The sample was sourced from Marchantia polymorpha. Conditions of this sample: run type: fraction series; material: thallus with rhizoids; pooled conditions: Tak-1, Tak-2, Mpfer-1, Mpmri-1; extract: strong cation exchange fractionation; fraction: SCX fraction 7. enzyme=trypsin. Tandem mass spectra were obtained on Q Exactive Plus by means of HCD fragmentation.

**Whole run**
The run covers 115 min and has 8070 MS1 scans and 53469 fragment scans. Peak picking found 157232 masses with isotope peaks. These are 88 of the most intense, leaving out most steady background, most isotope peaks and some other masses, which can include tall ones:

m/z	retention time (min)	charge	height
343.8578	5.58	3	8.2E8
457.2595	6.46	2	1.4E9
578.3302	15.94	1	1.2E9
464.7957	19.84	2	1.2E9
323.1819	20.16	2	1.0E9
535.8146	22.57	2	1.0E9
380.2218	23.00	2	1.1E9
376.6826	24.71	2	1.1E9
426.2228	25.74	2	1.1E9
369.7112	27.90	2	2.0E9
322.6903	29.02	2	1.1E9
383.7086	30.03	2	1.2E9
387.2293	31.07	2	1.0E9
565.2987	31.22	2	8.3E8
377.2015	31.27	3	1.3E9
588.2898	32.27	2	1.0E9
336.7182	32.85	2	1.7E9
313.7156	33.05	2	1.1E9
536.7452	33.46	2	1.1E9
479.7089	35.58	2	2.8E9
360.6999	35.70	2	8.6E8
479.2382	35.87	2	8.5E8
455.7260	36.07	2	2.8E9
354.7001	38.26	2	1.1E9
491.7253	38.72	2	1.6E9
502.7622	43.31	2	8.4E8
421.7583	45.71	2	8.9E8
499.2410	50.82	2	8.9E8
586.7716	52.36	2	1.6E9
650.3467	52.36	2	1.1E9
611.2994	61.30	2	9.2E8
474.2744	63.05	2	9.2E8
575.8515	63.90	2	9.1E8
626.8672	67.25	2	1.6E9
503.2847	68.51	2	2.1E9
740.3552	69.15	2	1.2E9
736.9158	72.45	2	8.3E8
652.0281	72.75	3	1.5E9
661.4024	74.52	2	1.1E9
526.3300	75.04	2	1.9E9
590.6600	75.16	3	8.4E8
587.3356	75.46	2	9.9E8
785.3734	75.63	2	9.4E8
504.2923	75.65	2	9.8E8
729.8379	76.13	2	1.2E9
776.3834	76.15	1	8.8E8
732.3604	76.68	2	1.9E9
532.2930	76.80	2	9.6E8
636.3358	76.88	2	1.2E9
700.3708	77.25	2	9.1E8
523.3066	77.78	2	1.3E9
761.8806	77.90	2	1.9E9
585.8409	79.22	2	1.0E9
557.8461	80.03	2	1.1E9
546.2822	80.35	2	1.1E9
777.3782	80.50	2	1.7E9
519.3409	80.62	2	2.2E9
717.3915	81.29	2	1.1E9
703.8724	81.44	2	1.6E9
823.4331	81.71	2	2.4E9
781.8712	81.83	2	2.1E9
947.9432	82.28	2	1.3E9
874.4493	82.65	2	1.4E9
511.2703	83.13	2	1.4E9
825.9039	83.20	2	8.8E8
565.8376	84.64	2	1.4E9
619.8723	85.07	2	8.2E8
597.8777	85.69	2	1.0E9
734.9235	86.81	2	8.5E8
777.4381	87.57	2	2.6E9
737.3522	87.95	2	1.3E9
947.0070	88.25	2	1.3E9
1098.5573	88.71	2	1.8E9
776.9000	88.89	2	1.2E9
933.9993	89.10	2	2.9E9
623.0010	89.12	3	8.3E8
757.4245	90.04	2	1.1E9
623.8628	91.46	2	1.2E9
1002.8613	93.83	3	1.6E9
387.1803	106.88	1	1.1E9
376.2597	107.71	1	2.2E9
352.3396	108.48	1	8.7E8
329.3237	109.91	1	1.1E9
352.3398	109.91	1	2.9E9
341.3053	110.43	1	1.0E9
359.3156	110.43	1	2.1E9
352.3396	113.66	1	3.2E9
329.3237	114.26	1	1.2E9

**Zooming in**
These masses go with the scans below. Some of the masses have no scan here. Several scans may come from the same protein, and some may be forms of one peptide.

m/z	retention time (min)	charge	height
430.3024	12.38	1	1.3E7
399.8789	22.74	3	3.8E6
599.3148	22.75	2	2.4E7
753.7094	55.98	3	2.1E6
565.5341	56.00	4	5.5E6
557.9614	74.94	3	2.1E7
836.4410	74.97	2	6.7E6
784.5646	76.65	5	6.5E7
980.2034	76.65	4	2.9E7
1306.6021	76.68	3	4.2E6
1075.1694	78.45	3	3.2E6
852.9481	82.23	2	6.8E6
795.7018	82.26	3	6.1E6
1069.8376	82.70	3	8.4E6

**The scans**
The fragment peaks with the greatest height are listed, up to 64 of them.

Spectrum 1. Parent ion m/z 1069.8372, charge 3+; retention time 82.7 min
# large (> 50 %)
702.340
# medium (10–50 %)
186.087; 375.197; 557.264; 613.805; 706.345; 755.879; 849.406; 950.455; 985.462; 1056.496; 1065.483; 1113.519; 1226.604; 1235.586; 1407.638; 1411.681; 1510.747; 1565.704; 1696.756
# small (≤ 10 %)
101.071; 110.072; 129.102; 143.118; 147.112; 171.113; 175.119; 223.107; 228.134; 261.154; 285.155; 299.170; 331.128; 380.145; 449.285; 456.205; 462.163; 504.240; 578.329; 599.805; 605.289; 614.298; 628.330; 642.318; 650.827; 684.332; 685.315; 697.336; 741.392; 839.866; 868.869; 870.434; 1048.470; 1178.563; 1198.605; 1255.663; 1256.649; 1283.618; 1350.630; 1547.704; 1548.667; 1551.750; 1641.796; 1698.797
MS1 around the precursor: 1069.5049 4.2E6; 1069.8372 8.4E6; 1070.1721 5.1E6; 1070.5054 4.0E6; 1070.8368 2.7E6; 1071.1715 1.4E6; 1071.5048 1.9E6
Assignments:
| m/z | ion |
|---|---|
| 147.112 | y_1 +K |
| 261.154 | y_3 +GG |
| 375.197 | y_4 +N |
| 504.240 | y_5 +E |
| 605.289 | y_6 +T |
| 702.340 | y_7 +P |
| 849.406 | y_8 +F |
| 950.455 | y_9 +T |
| 1065.483 | y_10 +D |
| 1178.563 | y_11 +I |
| 1235.586 | y_12 +G |
| 1407.638 | y_14 +GD |
| 1565.704 | y_16 +GT |
| 1696.756 | y_17 +M |
| 449.285 | b_4 |
| 578.329 | b_5 +E |
| 741.392 | b_6 +Y |
| 870.434 | b_7 +E |
| 985.462 | b_8 +D |
| 1056.496 | b_9 +A |
| 1113.519 | b_10 +G |
| 557.264 | b_10^2+ |
| 1226.604 | b_11 +I |
| 613.805 | b_11^2+ |
| 1283.618 | b_12 +G |
| 642.318 | b_12^2+ |
| 1411.681 | b_13 +Q |
| 706.345 | b_13^2+ |
| 1510.747 | b_14 +V |
| 755.879 | b_14^2+ |
| 1641.796 | b_15 +M |
| 1698.797 | b_16 +G |
| 129.102 | y_1-18 |
| 684.332 | y_7-18 |
| 685.315 | y_7-17 |
| 1547.704 | y_16-18 |
| 1548.667 | y_16-17 |
| 839.866 | y_17-18^2+ |
| 697.336 | b_13-18^2+ |
| 1198.605 | a_11 |
| 143.118 | int. GI-28 |
| 171.113 | int. GI |
| 186.087 | int. GQ |
| 228.134 | int. QV |
| 285.155 | int. GQV |
| 299.170 | int. IGQ |
| 101.071 | Imm-Q |
| 110.072 | Imm-H |
Potential peptides:
1) VLVHEYEDAGIGQVMGTGDGIDTFPTENGGK selected as M+1: near certain, 99%
From: Transmembrane 9 superfamily member (AXG93_4003s1310, A0A176W9A5)

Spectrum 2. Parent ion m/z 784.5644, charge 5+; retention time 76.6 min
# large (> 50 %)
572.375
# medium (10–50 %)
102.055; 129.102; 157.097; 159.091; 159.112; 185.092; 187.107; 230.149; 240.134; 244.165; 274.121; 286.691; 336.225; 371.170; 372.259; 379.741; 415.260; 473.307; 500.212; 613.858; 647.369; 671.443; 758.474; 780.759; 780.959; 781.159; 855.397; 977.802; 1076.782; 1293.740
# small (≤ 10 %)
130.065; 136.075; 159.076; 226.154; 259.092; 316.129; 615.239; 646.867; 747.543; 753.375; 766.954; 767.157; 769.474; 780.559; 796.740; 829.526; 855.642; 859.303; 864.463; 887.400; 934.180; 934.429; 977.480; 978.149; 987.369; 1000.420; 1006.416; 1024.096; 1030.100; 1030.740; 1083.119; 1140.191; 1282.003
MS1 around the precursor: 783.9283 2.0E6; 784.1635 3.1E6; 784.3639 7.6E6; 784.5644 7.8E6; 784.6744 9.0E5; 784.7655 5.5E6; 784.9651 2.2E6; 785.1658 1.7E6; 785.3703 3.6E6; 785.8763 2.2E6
Assignments:
| m/z | ion |
|---|---|
| 244.165 | y_2 +PK |
| 372.259 | y_3 +K |
| 473.307 | y_4 +T |
| 572.375 | y_5 +V |
| 286.691 | y_5^2+ |
| 671.443 | y_6 +V |
| 336.225 | y_6^2+ |
| 758.474 | y_7 +S |
| 379.741 | y_7^2+ |
| 415.260 | y_8^2+ +A |
| 613.858 | y_13^2+ |
| 864.463 | y_17^2+ |
| 977.480 | y_27^3+ |
| 185.092 | b_2 +SP |
| 371.170 | b_3 +W |
| 500.212 | b_4 +E |
| 615.239 | b_5 +D |
| 859.303 | b_7 +ED |
| 987.369 | b_8 +Q |
| 1282.003 | b_21^2+ |
| 1006.416 | b_26^3+ |
| 1030.100 | b_27^3+ +A |
| 129.102 | y_1-18 |
| 226.154 | y_2-18 |
| 157.097 | a_2 |
| 780.559 | p-18^5+ |
| 780.759 | p-17^5+ |
| 159.076 | int. AS |
| 159.112 | int. SV-28 |
| 187.107 | int. SV |
| 230.149 | int. TK |
| 240.134 | int. PAA |
| 259.092 | int. EE |
| 316.129 | int. WE |
| 102.055 | Imm-E |
| 159.091 | Imm-W |
| 780.959 | p-17^5+ isotope |
| 781.159 | p-17^5+ 2nd isotope |
Potential peptides:
1) SPWEDEDQGEEEVKESWEEEDKPAASAASVVTKPK selected as M+2: near certain, 99%
From: Eukaryotic translation initiation factor 3 subunit J (Mp_6g18380, A0AAF6BTD3)

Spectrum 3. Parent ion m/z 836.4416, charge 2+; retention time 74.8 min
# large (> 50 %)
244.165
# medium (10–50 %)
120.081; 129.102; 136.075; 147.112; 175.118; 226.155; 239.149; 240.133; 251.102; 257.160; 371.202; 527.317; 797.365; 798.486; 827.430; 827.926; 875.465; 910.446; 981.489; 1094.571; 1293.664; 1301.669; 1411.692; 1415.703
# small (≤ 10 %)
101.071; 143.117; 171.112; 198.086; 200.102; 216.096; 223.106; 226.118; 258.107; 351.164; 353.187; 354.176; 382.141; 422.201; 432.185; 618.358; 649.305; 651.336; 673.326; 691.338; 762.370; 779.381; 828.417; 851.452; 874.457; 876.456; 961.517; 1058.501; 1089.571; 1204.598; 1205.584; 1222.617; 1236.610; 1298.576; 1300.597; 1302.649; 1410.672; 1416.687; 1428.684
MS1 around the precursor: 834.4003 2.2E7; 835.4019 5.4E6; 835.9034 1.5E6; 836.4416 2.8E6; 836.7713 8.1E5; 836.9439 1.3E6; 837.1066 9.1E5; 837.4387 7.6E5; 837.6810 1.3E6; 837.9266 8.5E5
Assignments:
| m/z | ion |
|---|---|
| 147.112 | y_1 +K |
| 244.165 | y_2 +P |
| 618.358 | y_5 +NFI |
| 961.517 | y_8 +TLE |
| 1204.598 | y_10 +DQ |
| 1301.669 | y_11 +P |
| 651.336 | y_11^2+ |
| 1415.703 | y_12 +N |
| 257.160 | b_2 +QK |
| 371.202 | b_3 +N |
| 1428.684 | b_12 |
| 129.102 | y_1-18 |
| 226.155 | y_2-18 |
| 239.149 | b_2-18 |
| 240.133 | b_2-17 |
| 353.187 | b_3-18 |
| 354.176 | b_3-17 |
| 1298.576 | b_11-17 |
| 649.305 | b_11-18^2+ |
| 1411.692 | b_12-17 |
| 101.071 | a_1 |
| 827.430 | p-18^2+ |
| 827.926 | p-17^2+ |
| 120.081 | Imm-F |
Potential peptides:
1) QKNPDQTLENFIPK: near certain, 99%
From: Eukaryotic translation initiation factor 3 subunit J (Mp_6g18380, A0AAF6BTD3)

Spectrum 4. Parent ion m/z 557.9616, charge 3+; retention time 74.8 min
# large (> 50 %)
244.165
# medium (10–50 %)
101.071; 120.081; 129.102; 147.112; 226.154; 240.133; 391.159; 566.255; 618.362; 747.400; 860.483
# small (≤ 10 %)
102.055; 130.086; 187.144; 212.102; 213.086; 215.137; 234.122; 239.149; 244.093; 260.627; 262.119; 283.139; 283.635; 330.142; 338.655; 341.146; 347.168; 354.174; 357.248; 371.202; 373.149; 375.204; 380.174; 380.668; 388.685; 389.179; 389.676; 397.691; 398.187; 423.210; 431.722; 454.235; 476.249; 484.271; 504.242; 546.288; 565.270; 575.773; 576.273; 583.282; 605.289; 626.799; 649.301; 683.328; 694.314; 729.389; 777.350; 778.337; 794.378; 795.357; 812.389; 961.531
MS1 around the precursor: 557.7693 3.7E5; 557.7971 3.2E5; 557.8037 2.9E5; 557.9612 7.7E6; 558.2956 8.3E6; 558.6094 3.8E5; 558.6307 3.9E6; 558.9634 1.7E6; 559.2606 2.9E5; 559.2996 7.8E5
Same neutral mass as scan 3, in a different charge state and at about the same time. Recurring here: that scan's b_3, y_1, y_2, y_5 and y_8.
Assignments:
| m/z | ion |
|---|---|
| 147.112 | y_1 +K |
| 244.165 | y_2 +P |
| 357.248 | y_3 +I |
| 618.362 | y_5 +NF |
| 747.400 | y_6 +E |
| 860.483 | y_7 +L |
| 961.531 | y_8 +T |
| 371.202 | b_3 +QKN |
| 583.282 | b_5 +PD |
| 812.389 | b_7 +QT |
| 129.102 | y_1-18 |
| 130.086 | y_1-17 |
| 226.154 | y_2-18 |
| 729.389 | y_6-18 |
| 239.149 | b_2-18 |
| 240.133 | b_2-17 |
| 120.081 | b_2-18^2+ |
| 354.174 | b_3-17 |
| 565.270 | b_5-18 |
| 566.255 | b_5-17 |
| 283.139 | b_5-18^2+ |
| 283.635 | b_5-17^2+ |
| 694.314 | b_6-17 |
| 347.168 | b_6-18^2+ |
| 794.378 | b_7-18 |
| 795.357 | b_7-17 |
| 397.691 | b_7-18^2+ |
| 398.187 | b_7-17^2+ |
| 454.235 | b_8-18^2+ |
| 575.773 | b_10-18^2+ |
| 576.273 | b_10-17^2+ |
| 101.071 | a_1 |
| 187.144 | int. TL-28 |
| 212.102 | int. NP |
| 213.086 | int. PD |
| 215.137 | int. TL |
| 234.122 | int. NF-28 |
| 244.093 | int. DQ |
| 262.119 | int. NF |
| 341.146 | int. PDQ |
| 373.149 | int. ENF-18 |
| 375.204 | int. NFI |
| 391.159 | int. ENF |
| 504.242 | int. LENF |
| 102.055 | Imm-E |
Potential peptides:
1) QKNPDQTLENFIPK: near certain, 99%
From: Eukaryotic translation initiation factor 3 subunit J (Mp_6g18380, A0AAF6BTD3)

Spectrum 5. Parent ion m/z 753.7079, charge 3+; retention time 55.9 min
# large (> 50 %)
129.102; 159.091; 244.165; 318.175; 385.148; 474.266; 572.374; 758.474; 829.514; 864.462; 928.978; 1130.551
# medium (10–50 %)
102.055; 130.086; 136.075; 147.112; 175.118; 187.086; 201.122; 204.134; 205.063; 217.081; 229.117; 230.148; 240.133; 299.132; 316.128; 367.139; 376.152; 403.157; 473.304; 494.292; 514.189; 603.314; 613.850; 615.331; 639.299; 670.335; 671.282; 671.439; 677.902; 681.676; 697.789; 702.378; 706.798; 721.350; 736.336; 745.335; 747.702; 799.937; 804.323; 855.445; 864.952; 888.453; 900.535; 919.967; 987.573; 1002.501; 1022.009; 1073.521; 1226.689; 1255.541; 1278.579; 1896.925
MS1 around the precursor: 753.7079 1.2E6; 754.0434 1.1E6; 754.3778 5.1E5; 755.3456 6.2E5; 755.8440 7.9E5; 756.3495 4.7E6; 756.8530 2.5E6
Assignments:
| m/z | ion |
|---|---|
| 147.112 | y_1 +K |
| 244.165 | y_2 +P |
| 473.304 | y_4 +TK |
| 572.374 | y_5 +V |
| 671.439 | y_6 +V |
| 758.474 | y_7 +S |
| 829.514 | y_8 +A |
| 900.535 | y_9 +A |
| 987.573 | y_10 +S |
| 494.292 | y_10^2+ |
| 1226.689 | y_13 +PAA |
| 613.850 | y_13^2+ |
| 677.902 | y_14^2+ +K |
| 799.937 | y_16^2+ +ED |
| 864.462 | y_17^2+ +E |
| 928.978 | y_18^2+ +E |
| 1022.009 | y_19^2+ +W |
| 681.676 | y_19^3+ |
| 217.081 | b_2 +ES |
| 403.157 | b_3 +W |
| 129.102 | y_1-18 |
| 130.086 | y_1-17 |
| 855.445 | y_17-18^2+ |
| 919.967 | y_18-18^2+ |
| 385.148 | b_3-18 |
| 514.189 | b_4-18 |
| 671.282 | b_12-18^2+ |
| 706.798 | b_13-18^2+ |
| 102.055 | a_1 |
| 747.702 | p-18^3+ |
| 201.122 | int. VT |
| 230.148 | int. TK |
| 240.133 | int. PAA |
| 316.128 | int. WE |
| 159.091 | Imm-W |
Potential peptides:
1) ESWEEEDKPAASAASVVTKPK: near certain, 99%
From: Eukaryotic translation initiation factor 3 subunit J (Mp_6g18380, A0AAF6BTD3)
Probable second peptide in the scan: VEM(+15.99)GANWVEGVNGK, charge 2, m/z 753.36; its peaks: y_2 204.134, b_2 229.117, y_3 318.175, b_3 376.152, y_5 474.266, y_7 702.378, y_8 888.453, y_11 1130.551

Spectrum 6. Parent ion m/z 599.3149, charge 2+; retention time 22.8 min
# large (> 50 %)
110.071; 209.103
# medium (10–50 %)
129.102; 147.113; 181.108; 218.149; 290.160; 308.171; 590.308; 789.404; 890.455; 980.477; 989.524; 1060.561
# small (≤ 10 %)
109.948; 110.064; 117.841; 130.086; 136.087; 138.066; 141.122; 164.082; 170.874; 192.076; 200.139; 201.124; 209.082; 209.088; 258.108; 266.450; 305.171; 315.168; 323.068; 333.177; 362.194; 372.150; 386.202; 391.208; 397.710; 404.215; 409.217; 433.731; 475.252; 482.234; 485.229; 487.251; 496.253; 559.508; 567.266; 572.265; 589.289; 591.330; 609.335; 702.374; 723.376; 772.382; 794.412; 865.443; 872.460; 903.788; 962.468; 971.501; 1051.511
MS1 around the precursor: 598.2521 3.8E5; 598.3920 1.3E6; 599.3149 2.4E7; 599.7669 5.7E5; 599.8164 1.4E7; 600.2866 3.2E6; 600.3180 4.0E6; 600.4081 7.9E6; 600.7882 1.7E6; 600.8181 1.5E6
Assignments:
| m/z | ion |
|---|---|
| 147.113 | y_1 +K |
| 218.149 | y_2 +A |
| 333.177 | y_3 +D |
| 404.215 | y_4 +A |
| 475.252 | y_5 +A |
| 589.289 | y_6 +N |
| 702.374 | y_7 +L |
| 789.404 | y_8 +S |
| 890.455 | y_9 +T |
| 989.524 | y_10 +V |
| 1060.561 | y_11 +A |
| 209.103 | b_2 +HA |
| 308.171 | b_3 +V |
| 409.217 | b_4 +T |
| 496.253 | b_5 +S |
| 609.335 | b_6 +L |
| 305.171 | b_6^2+ |
| 723.376 | b_7 +N |
| 362.194 | b_7^2+ |
| 794.412 | b_8 +A |
| 397.710 | b_8^2+ |
| 865.443 | b_9 +A |
| 980.477 | b_10 +D |
| 1051.511 | b_11 +A |
| 129.102 | y_1-18 |
| 130.086 | y_1-17 |
| 200.139 | y_2-18 |
| 201.124 | y_2-17 |
| 315.168 | y_3-18 |
| 386.202 | y_4-18 |
| 572.265 | y_6-17 |
| 772.382 | y_8-17 |
| 872.460 | y_9-18 |
| 971.501 | y_10-18 |
| 290.160 | b_3-18 |
| 391.208 | b_4-18 |
| 591.330 | b_6-18 |
| 962.468 | b_10-18 |
| 482.234 | b_10-17^2+ |
| 181.108 | a_2 |
| 590.308 | p-18^2+ |
| 258.108 | int. AAD |
| 372.150 | int. NAAD |
| 110.071 | Imm-H |
Potential peptides:
1) HAVTSLNAADAK: near certain, 99%
From: Eukaryotic translation initiation factor 3 subunit J (Mp_6g18380, A0AAF6BTD3)

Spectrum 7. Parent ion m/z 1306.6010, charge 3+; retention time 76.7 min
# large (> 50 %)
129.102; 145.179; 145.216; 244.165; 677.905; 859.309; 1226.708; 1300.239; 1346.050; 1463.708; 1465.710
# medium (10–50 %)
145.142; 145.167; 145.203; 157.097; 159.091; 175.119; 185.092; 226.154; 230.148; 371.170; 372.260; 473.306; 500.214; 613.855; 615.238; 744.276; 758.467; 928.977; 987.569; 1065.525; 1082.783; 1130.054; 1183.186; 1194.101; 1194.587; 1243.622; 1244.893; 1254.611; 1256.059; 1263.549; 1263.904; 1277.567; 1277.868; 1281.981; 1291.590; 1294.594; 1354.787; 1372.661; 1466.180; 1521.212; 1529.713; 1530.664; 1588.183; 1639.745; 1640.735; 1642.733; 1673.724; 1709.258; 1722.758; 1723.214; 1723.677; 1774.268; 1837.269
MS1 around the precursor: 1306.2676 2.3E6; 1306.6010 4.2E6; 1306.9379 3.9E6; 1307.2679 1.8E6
Assignments:
| m/z | ion |
|---|---|
| 244.165 | y_2 +PK |
| 372.260 | y_3 +K |
| 473.306 | y_4 +T |
| 758.467 | y_7 +SVV |
| 987.569 | y_10 +SAA |
| 1226.708 | y_13 +PAA |
| 613.855 | y_13^2+ |
| 1354.787 | y_14 +K |
| 677.905 | y_14^2+ |
| 928.977 | y_18^2+ |
| 1065.525 | y_20^2+ +SW |
| 1130.054 | y_21^2+ +E |
| 1194.101 | y_22^2+ +K |
| 1243.622 | y_23^2+ +V |
| 1372.661 | y_25^2+ +EE |
| 1465.710 | y_27^2+ +GE |
| 1529.713 | y_28^2+ +Q |
| 1709.258 | y_31^2+ +DED |
| 1244.893 | y_33^3+ +WE |
| 185.092 | b_2 +SP |
| 371.170 | b_3 +W |
| 500.214 | b_4 +E |
| 615.238 | b_5 +D |
| 744.276 | b_6 +E |
| 859.309 | b_7 +D |
| 1281.981 | b_21^2+ |
| 1346.050 | b_22^2+ +K |
| 1722.758 | b_31^2+ |
| 129.102 | y_1-18 |
| 226.154 | y_2-18 |
| 1521.212 | y_28-17^2+ |
| 157.097 | a_2 |
| 1300.239 | p-18^3+ |
| 230.148 | int. TK |
| 159.091 | Imm-W |
Potential peptides:
1) SPWEDEDQGEEEVKESWEEEDKPAASAASVVTKPK selected as M+1: near certain, 99%
From: Eukaryotic translation initiation factor 3 subunit J (Mp_6g18380, A0AAF6BTD3)

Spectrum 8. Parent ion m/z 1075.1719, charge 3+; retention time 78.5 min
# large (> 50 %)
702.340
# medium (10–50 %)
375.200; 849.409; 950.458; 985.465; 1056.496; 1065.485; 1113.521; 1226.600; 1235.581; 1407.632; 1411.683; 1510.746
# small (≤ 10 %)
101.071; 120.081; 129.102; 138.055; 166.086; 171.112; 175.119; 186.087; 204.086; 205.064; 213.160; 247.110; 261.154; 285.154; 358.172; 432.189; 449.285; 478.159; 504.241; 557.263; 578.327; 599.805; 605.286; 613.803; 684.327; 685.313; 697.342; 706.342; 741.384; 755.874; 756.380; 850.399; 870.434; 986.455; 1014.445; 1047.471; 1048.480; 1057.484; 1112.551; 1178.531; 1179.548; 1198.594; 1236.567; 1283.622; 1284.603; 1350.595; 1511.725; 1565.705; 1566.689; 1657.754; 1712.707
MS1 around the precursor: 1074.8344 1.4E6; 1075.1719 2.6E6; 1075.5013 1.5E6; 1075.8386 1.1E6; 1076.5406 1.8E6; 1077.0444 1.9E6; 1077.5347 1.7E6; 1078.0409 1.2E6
Assignments:
| m/z | ion |
|---|---|
| 261.154 | y_3 +GGK |
| 375.200 | y_4 +N |
| 504.241 | y_5 +E |
| 605.286 | y_6 +T |
| 702.340 | y_7 +P |
| 849.409 | y_8 +F |
| 950.458 | y_9 +T |
| 1065.485 | y_10 +D |
| 1235.581 | y_12 +GI |
| 1350.595 | y_13 +D |
| 1407.632 | y_14 +G |
| 1565.705 | y_16 +GT |
| 213.160 | b_2 +VL |
| 449.285 | b_4 +VH |
| 578.327 | b_5 +E |
| 741.384 | b_6 +Y |
| 870.434 | b_7 +E |
| 985.465 | b_8 +D |
| 1056.496 | b_9 +A |
| 1113.521 | b_10 +G |
| 557.263 | b_10^2+ |
| 1226.600 | b_11 +I |
| 613.803 | b_11^2+ |
| 1283.622 | b_12 +G |
| 1411.683 | b_13 +Q |
| 706.342 | b_13^2+ |
| 1510.746 | b_14 +V |
| 755.874 | b_14^2+ |
| 129.102 | y_1-18 |
| 358.172 | y_4-17 |
| 684.327 | y_7-18 |
| 685.313 | y_7-17 |
| 1047.471 | y_10-18 |
| 697.342 | b_13-18^2+ |
| 1014.445 | b_20-17^2+ |
| 1178.531 | b_23-18^2+ |
| 171.112 | int. GI |
| 186.087 | int. GQ |
| 205.064 | int. M(+15.99)G |
| 247.110 | int. VM(+15.99) |
| 285.154 | int. GQV |
| 432.189 | int. GQVM(+15.99) |
| 101.071 | Imm-Q |
| 120.081 | Imm-F |
| 756.380 | b_14^2+ isotope |
| 1048.480 | y_10-18 isotope |
Potential peptides:
1) VLVHEYEDAGIGQVM(+15.99)GTGDGIDTFPTENGGK selected as M+1: near certain, 99%
From: Transmembrane 9 superfamily member (AXG93_4003s1310, A0A176W9A5)

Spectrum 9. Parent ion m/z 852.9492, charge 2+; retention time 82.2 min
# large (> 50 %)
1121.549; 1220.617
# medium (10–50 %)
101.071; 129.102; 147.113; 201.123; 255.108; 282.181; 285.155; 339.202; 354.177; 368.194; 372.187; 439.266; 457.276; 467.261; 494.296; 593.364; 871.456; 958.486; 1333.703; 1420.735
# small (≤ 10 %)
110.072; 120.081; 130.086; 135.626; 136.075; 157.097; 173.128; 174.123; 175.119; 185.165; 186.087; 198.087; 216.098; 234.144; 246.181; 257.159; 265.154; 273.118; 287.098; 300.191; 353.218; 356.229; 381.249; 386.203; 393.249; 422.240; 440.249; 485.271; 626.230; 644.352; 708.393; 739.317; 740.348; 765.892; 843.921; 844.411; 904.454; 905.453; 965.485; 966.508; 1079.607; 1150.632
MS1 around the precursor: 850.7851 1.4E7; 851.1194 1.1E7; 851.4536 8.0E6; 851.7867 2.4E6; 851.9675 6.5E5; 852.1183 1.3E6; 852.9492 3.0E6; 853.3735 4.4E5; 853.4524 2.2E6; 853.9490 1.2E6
Assignments:
| m/z | ion |
|---|---|
| 147.113 | y_1 +K |
| 246.181 | y_2 +V |
| 393.249 | y_3 +F |
| 494.296 | y_4 +T |
| 593.364 | y_5 +V |
| 708.393 | y_6 +D |
| 871.456 | y_7 +Y |
| 958.486 | y_8 +S |
| 1121.549 | y_9 +Y |
| 1220.617 | y_10 +V |
| 1333.703 | y_11 +I |
| 1420.735 | y_12 +S |
| 157.097 | b_2 +VG |
| 285.155 | b_3 +Q |
| 372.187 | b_4 +S |
| 485.271 | b_5 +I |
| 130.086 | y_1-17 |
| 765.892 | y_13-18^2+ |
| 354.177 | b_4-18 |
| 467.261 | b_5-18 |
| 129.102 | a_2 |
| 257.159 | a_3 |
| 457.276 | a_5 |
| 173.128 | int. SI-28 |
| 186.087 | int. GQ |
| 198.087 | int. QS-18 |
| 201.123 | int. SI |
| 216.098 | int. QS |
| 255.108 | int. GQS-18 |
| 273.118 | int. GQS |
| 282.181 | int. SIV-18 |
| 300.191 | int. SIV |
| 386.203 | int. GQSI |
| 101.071 | Imm-Q |
| 120.081 | Imm-F |
| 136.075 | Imm-Y |
Potential peptides:
1) VGQSIVYSYDVTFVK: near certain, 99%
From: Transmembrane 9 superfamily member (AXG93_4003s1310, A0A176W9A5)

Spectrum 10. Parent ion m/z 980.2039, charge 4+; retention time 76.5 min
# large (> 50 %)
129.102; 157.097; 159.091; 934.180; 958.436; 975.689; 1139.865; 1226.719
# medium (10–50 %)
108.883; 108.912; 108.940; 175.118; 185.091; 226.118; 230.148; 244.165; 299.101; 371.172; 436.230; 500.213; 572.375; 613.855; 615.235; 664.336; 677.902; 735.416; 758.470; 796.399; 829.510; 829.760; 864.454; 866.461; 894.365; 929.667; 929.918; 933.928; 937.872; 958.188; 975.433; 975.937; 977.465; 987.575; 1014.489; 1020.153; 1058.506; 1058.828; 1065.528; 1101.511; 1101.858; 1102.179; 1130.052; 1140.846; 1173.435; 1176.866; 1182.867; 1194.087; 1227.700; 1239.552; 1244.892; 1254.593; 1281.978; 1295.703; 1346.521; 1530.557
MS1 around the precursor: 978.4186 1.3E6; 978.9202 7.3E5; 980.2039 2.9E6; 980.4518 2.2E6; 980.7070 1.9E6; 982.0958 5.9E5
Assignments:
| m/z | ion |
|---|---|
| 244.165 | y_2 +PK |
| 572.375 | y_5 +VTK |
| 758.470 | y_7 +SV |
| 829.510 | y_8 +A |
| 987.575 | y_10 +SA |
| 1226.719 | y_13 +PAA |
| 613.855 | y_13^2+ |
| 677.902 | y_14^2+ +K |
| 735.416 | y_15^2+ +D |
| 864.454 | y_17^2+ +EE |
| 1065.528 | y_20^2+ +SWE |
| 1130.052 | y_21^2+ +E |
| 1194.087 | y_22^2+ +K |
| 796.399 | y_22^3+ |
| 977.465 | y_27^3+ |
| 1020.153 | y_28^3+ +Q |
| 1058.506 | y_29^3+ +D |
| 1101.511 | y_30^3+ +E |
| 1139.865 | y_31^3+ +D |
| 1182.867 | y_32^3+ +E |
| 1244.892 | y_33^3+ +W |
| 933.928 | y_33^4+ |
| 958.188 | y_34^4+ +P |
| 185.091 | b_2 +SP |
| 371.172 | b_3 +W |
| 500.213 | b_4 +E |
| 615.235 | b_5 +D |
| 1173.435 | b_10 |
| 1530.557 | b_13 +EEV |
| 894.365 | b_15^2+ +KE |
| 937.872 | b_16^2+ +S |
| 1281.978 | b_21^2+ |
| 129.102 | y_1-18 |
| 157.097 | a_2 |
| 975.433 | p-18^4+ |
| 975.689 | p-17^4+ |
| 230.148 | int. TK |
| 159.091 | Imm-W |
| 934.180 | y_33^4+ isotope |
| 958.436 | y_34^4+ isotope |
| 975.937 | p-17^4+ isotope |
Potential peptides:
1) SPWEDEDQGEEEVKESWEEEDKPAASAASVVTKPK selected as M+1: near certain, 99%
From: Eukaryotic translation initiation factor 3 subunit J (Mp_6g18380, A0AAF6BTD3)

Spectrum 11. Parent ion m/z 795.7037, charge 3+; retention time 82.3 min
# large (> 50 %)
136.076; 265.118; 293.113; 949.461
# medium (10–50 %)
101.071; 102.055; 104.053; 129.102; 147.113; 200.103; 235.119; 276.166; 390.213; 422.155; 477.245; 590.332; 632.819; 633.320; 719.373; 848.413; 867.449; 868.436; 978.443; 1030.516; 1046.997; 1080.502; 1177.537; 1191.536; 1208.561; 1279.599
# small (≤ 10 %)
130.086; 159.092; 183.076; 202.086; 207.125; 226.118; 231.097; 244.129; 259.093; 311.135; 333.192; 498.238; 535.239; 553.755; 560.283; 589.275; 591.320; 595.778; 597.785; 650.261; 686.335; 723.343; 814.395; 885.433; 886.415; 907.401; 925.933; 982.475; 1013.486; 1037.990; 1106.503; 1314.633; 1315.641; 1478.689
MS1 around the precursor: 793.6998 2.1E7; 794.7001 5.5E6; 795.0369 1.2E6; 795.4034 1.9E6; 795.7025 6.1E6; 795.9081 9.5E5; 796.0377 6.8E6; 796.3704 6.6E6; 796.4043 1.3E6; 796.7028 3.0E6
Assignments:
| m/z | ion |
|---|---|
| 147.113 | y_1 +K |
| 333.192 | y_2 +W |
| 390.213 | y_3 +G |
| 477.245 | y_4 +S |
| 590.332 | y_5 +L |
| 719.373 | y_6 +E |
| 848.413 | y_7 +E |
| 949.461 | y_8 +T |
| 1080.502 | y_9 +M |
| 1208.561 | y_10 +Q |
| 1279.599 | y_11 +A |
| 1478.689 | y_13 +AQ |
| 925.933 | y_16^2+ +DKE |
| 982.475 | y_17^2+ +L |
| 1046.997 | y_18^2+ +E |
| 293.113 | b_2 +YE |
| 422.155 | b_3 +E |
| 535.239 | b_4 +L |
| 650.261 | b_5 +D |
| 907.401 | b_7 +KE |
| 978.443 | b_8 +A |
| 1106.503 | b_9 +Q |
| 553.755 | b_9^2+ |
| 1177.537 | b_10 +A |
| 589.275 | b_10^2+ |
| 129.102 | y_1-18 |
| 130.086 | y_1-17 |
| 1191.536 | y_10-17 |
| 595.778 | y_10-18^2+ |
| 1037.990 | y_18-18^2+ |
| 265.118 | a_2 |
| 200.103 | int. AQ |
| 231.097 | int. TE |
| 244.129 | int. DK |
| 259.093 | int. EE |
| 101.071 | Imm-Q |
| 102.055 | Imm-E |
| 104.053 | Imm-M |
| 136.076 | Imm-Y |
| 159.092 | Imm-W |
Potential peptides:
1) YEELDKEAQAQMTEELSGWK: near certain, 99%
From: Transmembrane 9 superfamily member (AXG93_4003s1310, A0A176W9A5)

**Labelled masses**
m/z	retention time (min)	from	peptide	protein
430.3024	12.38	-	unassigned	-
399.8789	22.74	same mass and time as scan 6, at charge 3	HAVTSLNAADAK	Eukaryotic translation initiation factor 3 subunit J (A0AAF6BTD3)
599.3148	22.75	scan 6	HAVTSLNAADAK	Eukaryotic translation initiation factor 3 subunit J (A0AAF6BTD3)
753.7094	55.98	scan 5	ESWEEEDKPAASAASVVTKPK	Eukaryotic translation initiation factor 3 subunit J (A0AAF6BTD3)
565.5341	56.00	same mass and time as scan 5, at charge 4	ESWEEEDKPAASAASVVTKPK	Eukaryotic translation initiation factor 3 subunit J (A0AAF6BTD3)
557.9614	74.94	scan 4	QKNPDQTLENFIPK	Eukaryotic translation initiation factor 3 subunit J (A0AAF6BTD3)
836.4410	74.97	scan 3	QKNPDQTLENFIPK	Eukaryotic translation initiation factor 3 subunit J (A0AAF6BTD3)
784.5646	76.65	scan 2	SPWEDEDQGEEEVKESWEEEDKPAASAASVVTKPK selected as M+2	Eukaryotic translation initiation factor 3 subunit J (A0AAF6BTD3)
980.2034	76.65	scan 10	SPWEDEDQGEEEVKESWEEEDKPAASAASVVTKPK selected as M+1	Eukaryotic translation initiation factor 3 subunit J (A0AAF6BTD3)
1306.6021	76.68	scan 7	SPWEDEDQGEEEVKESWEEEDKPAASAASVVTKPK selected as M+1	Eukaryotic translation initiation factor 3 subunit J (A0AAF6BTD3)
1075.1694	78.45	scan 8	VLVHEYEDAGIGQVM(+15.99)GTGDGIDTFPTENGGK selected as M+1	Transmembrane 9 superfamily member (A0A176W9A5)
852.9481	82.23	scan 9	VGQSIVYSYDVTFVK	Transmembrane 9 superfamily member (A0A176W9A5)
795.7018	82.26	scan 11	YEELDKEAQAQMTEELSGWK	Transmembrane 9 superfamily member (A0A176W9A5)
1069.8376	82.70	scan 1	VLVHEYEDAGIGQVMGTGDGIDTFPTENGGK selected as M+1	Transmembrane 9 superfamily member (A0A176W9A5)

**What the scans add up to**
- Scans 1, 8, 9 and 11: 3 peptides of Transmembrane 9 superfamily member (AXG93_4003s1310, A0A176W9A5). These scans cover residues 444-474, 524-538 and 592-611 of its 925 residues.
- Scans 2, 3, 4, 5, 6, 7 and 10: 4 peptides of Eukaryotic translation initiation factor 3 subunit J (Mp_6g18380, A0AAF6BTD3). These scans cover residues 23-57, 105-118 and 153-164 of its 221 residues.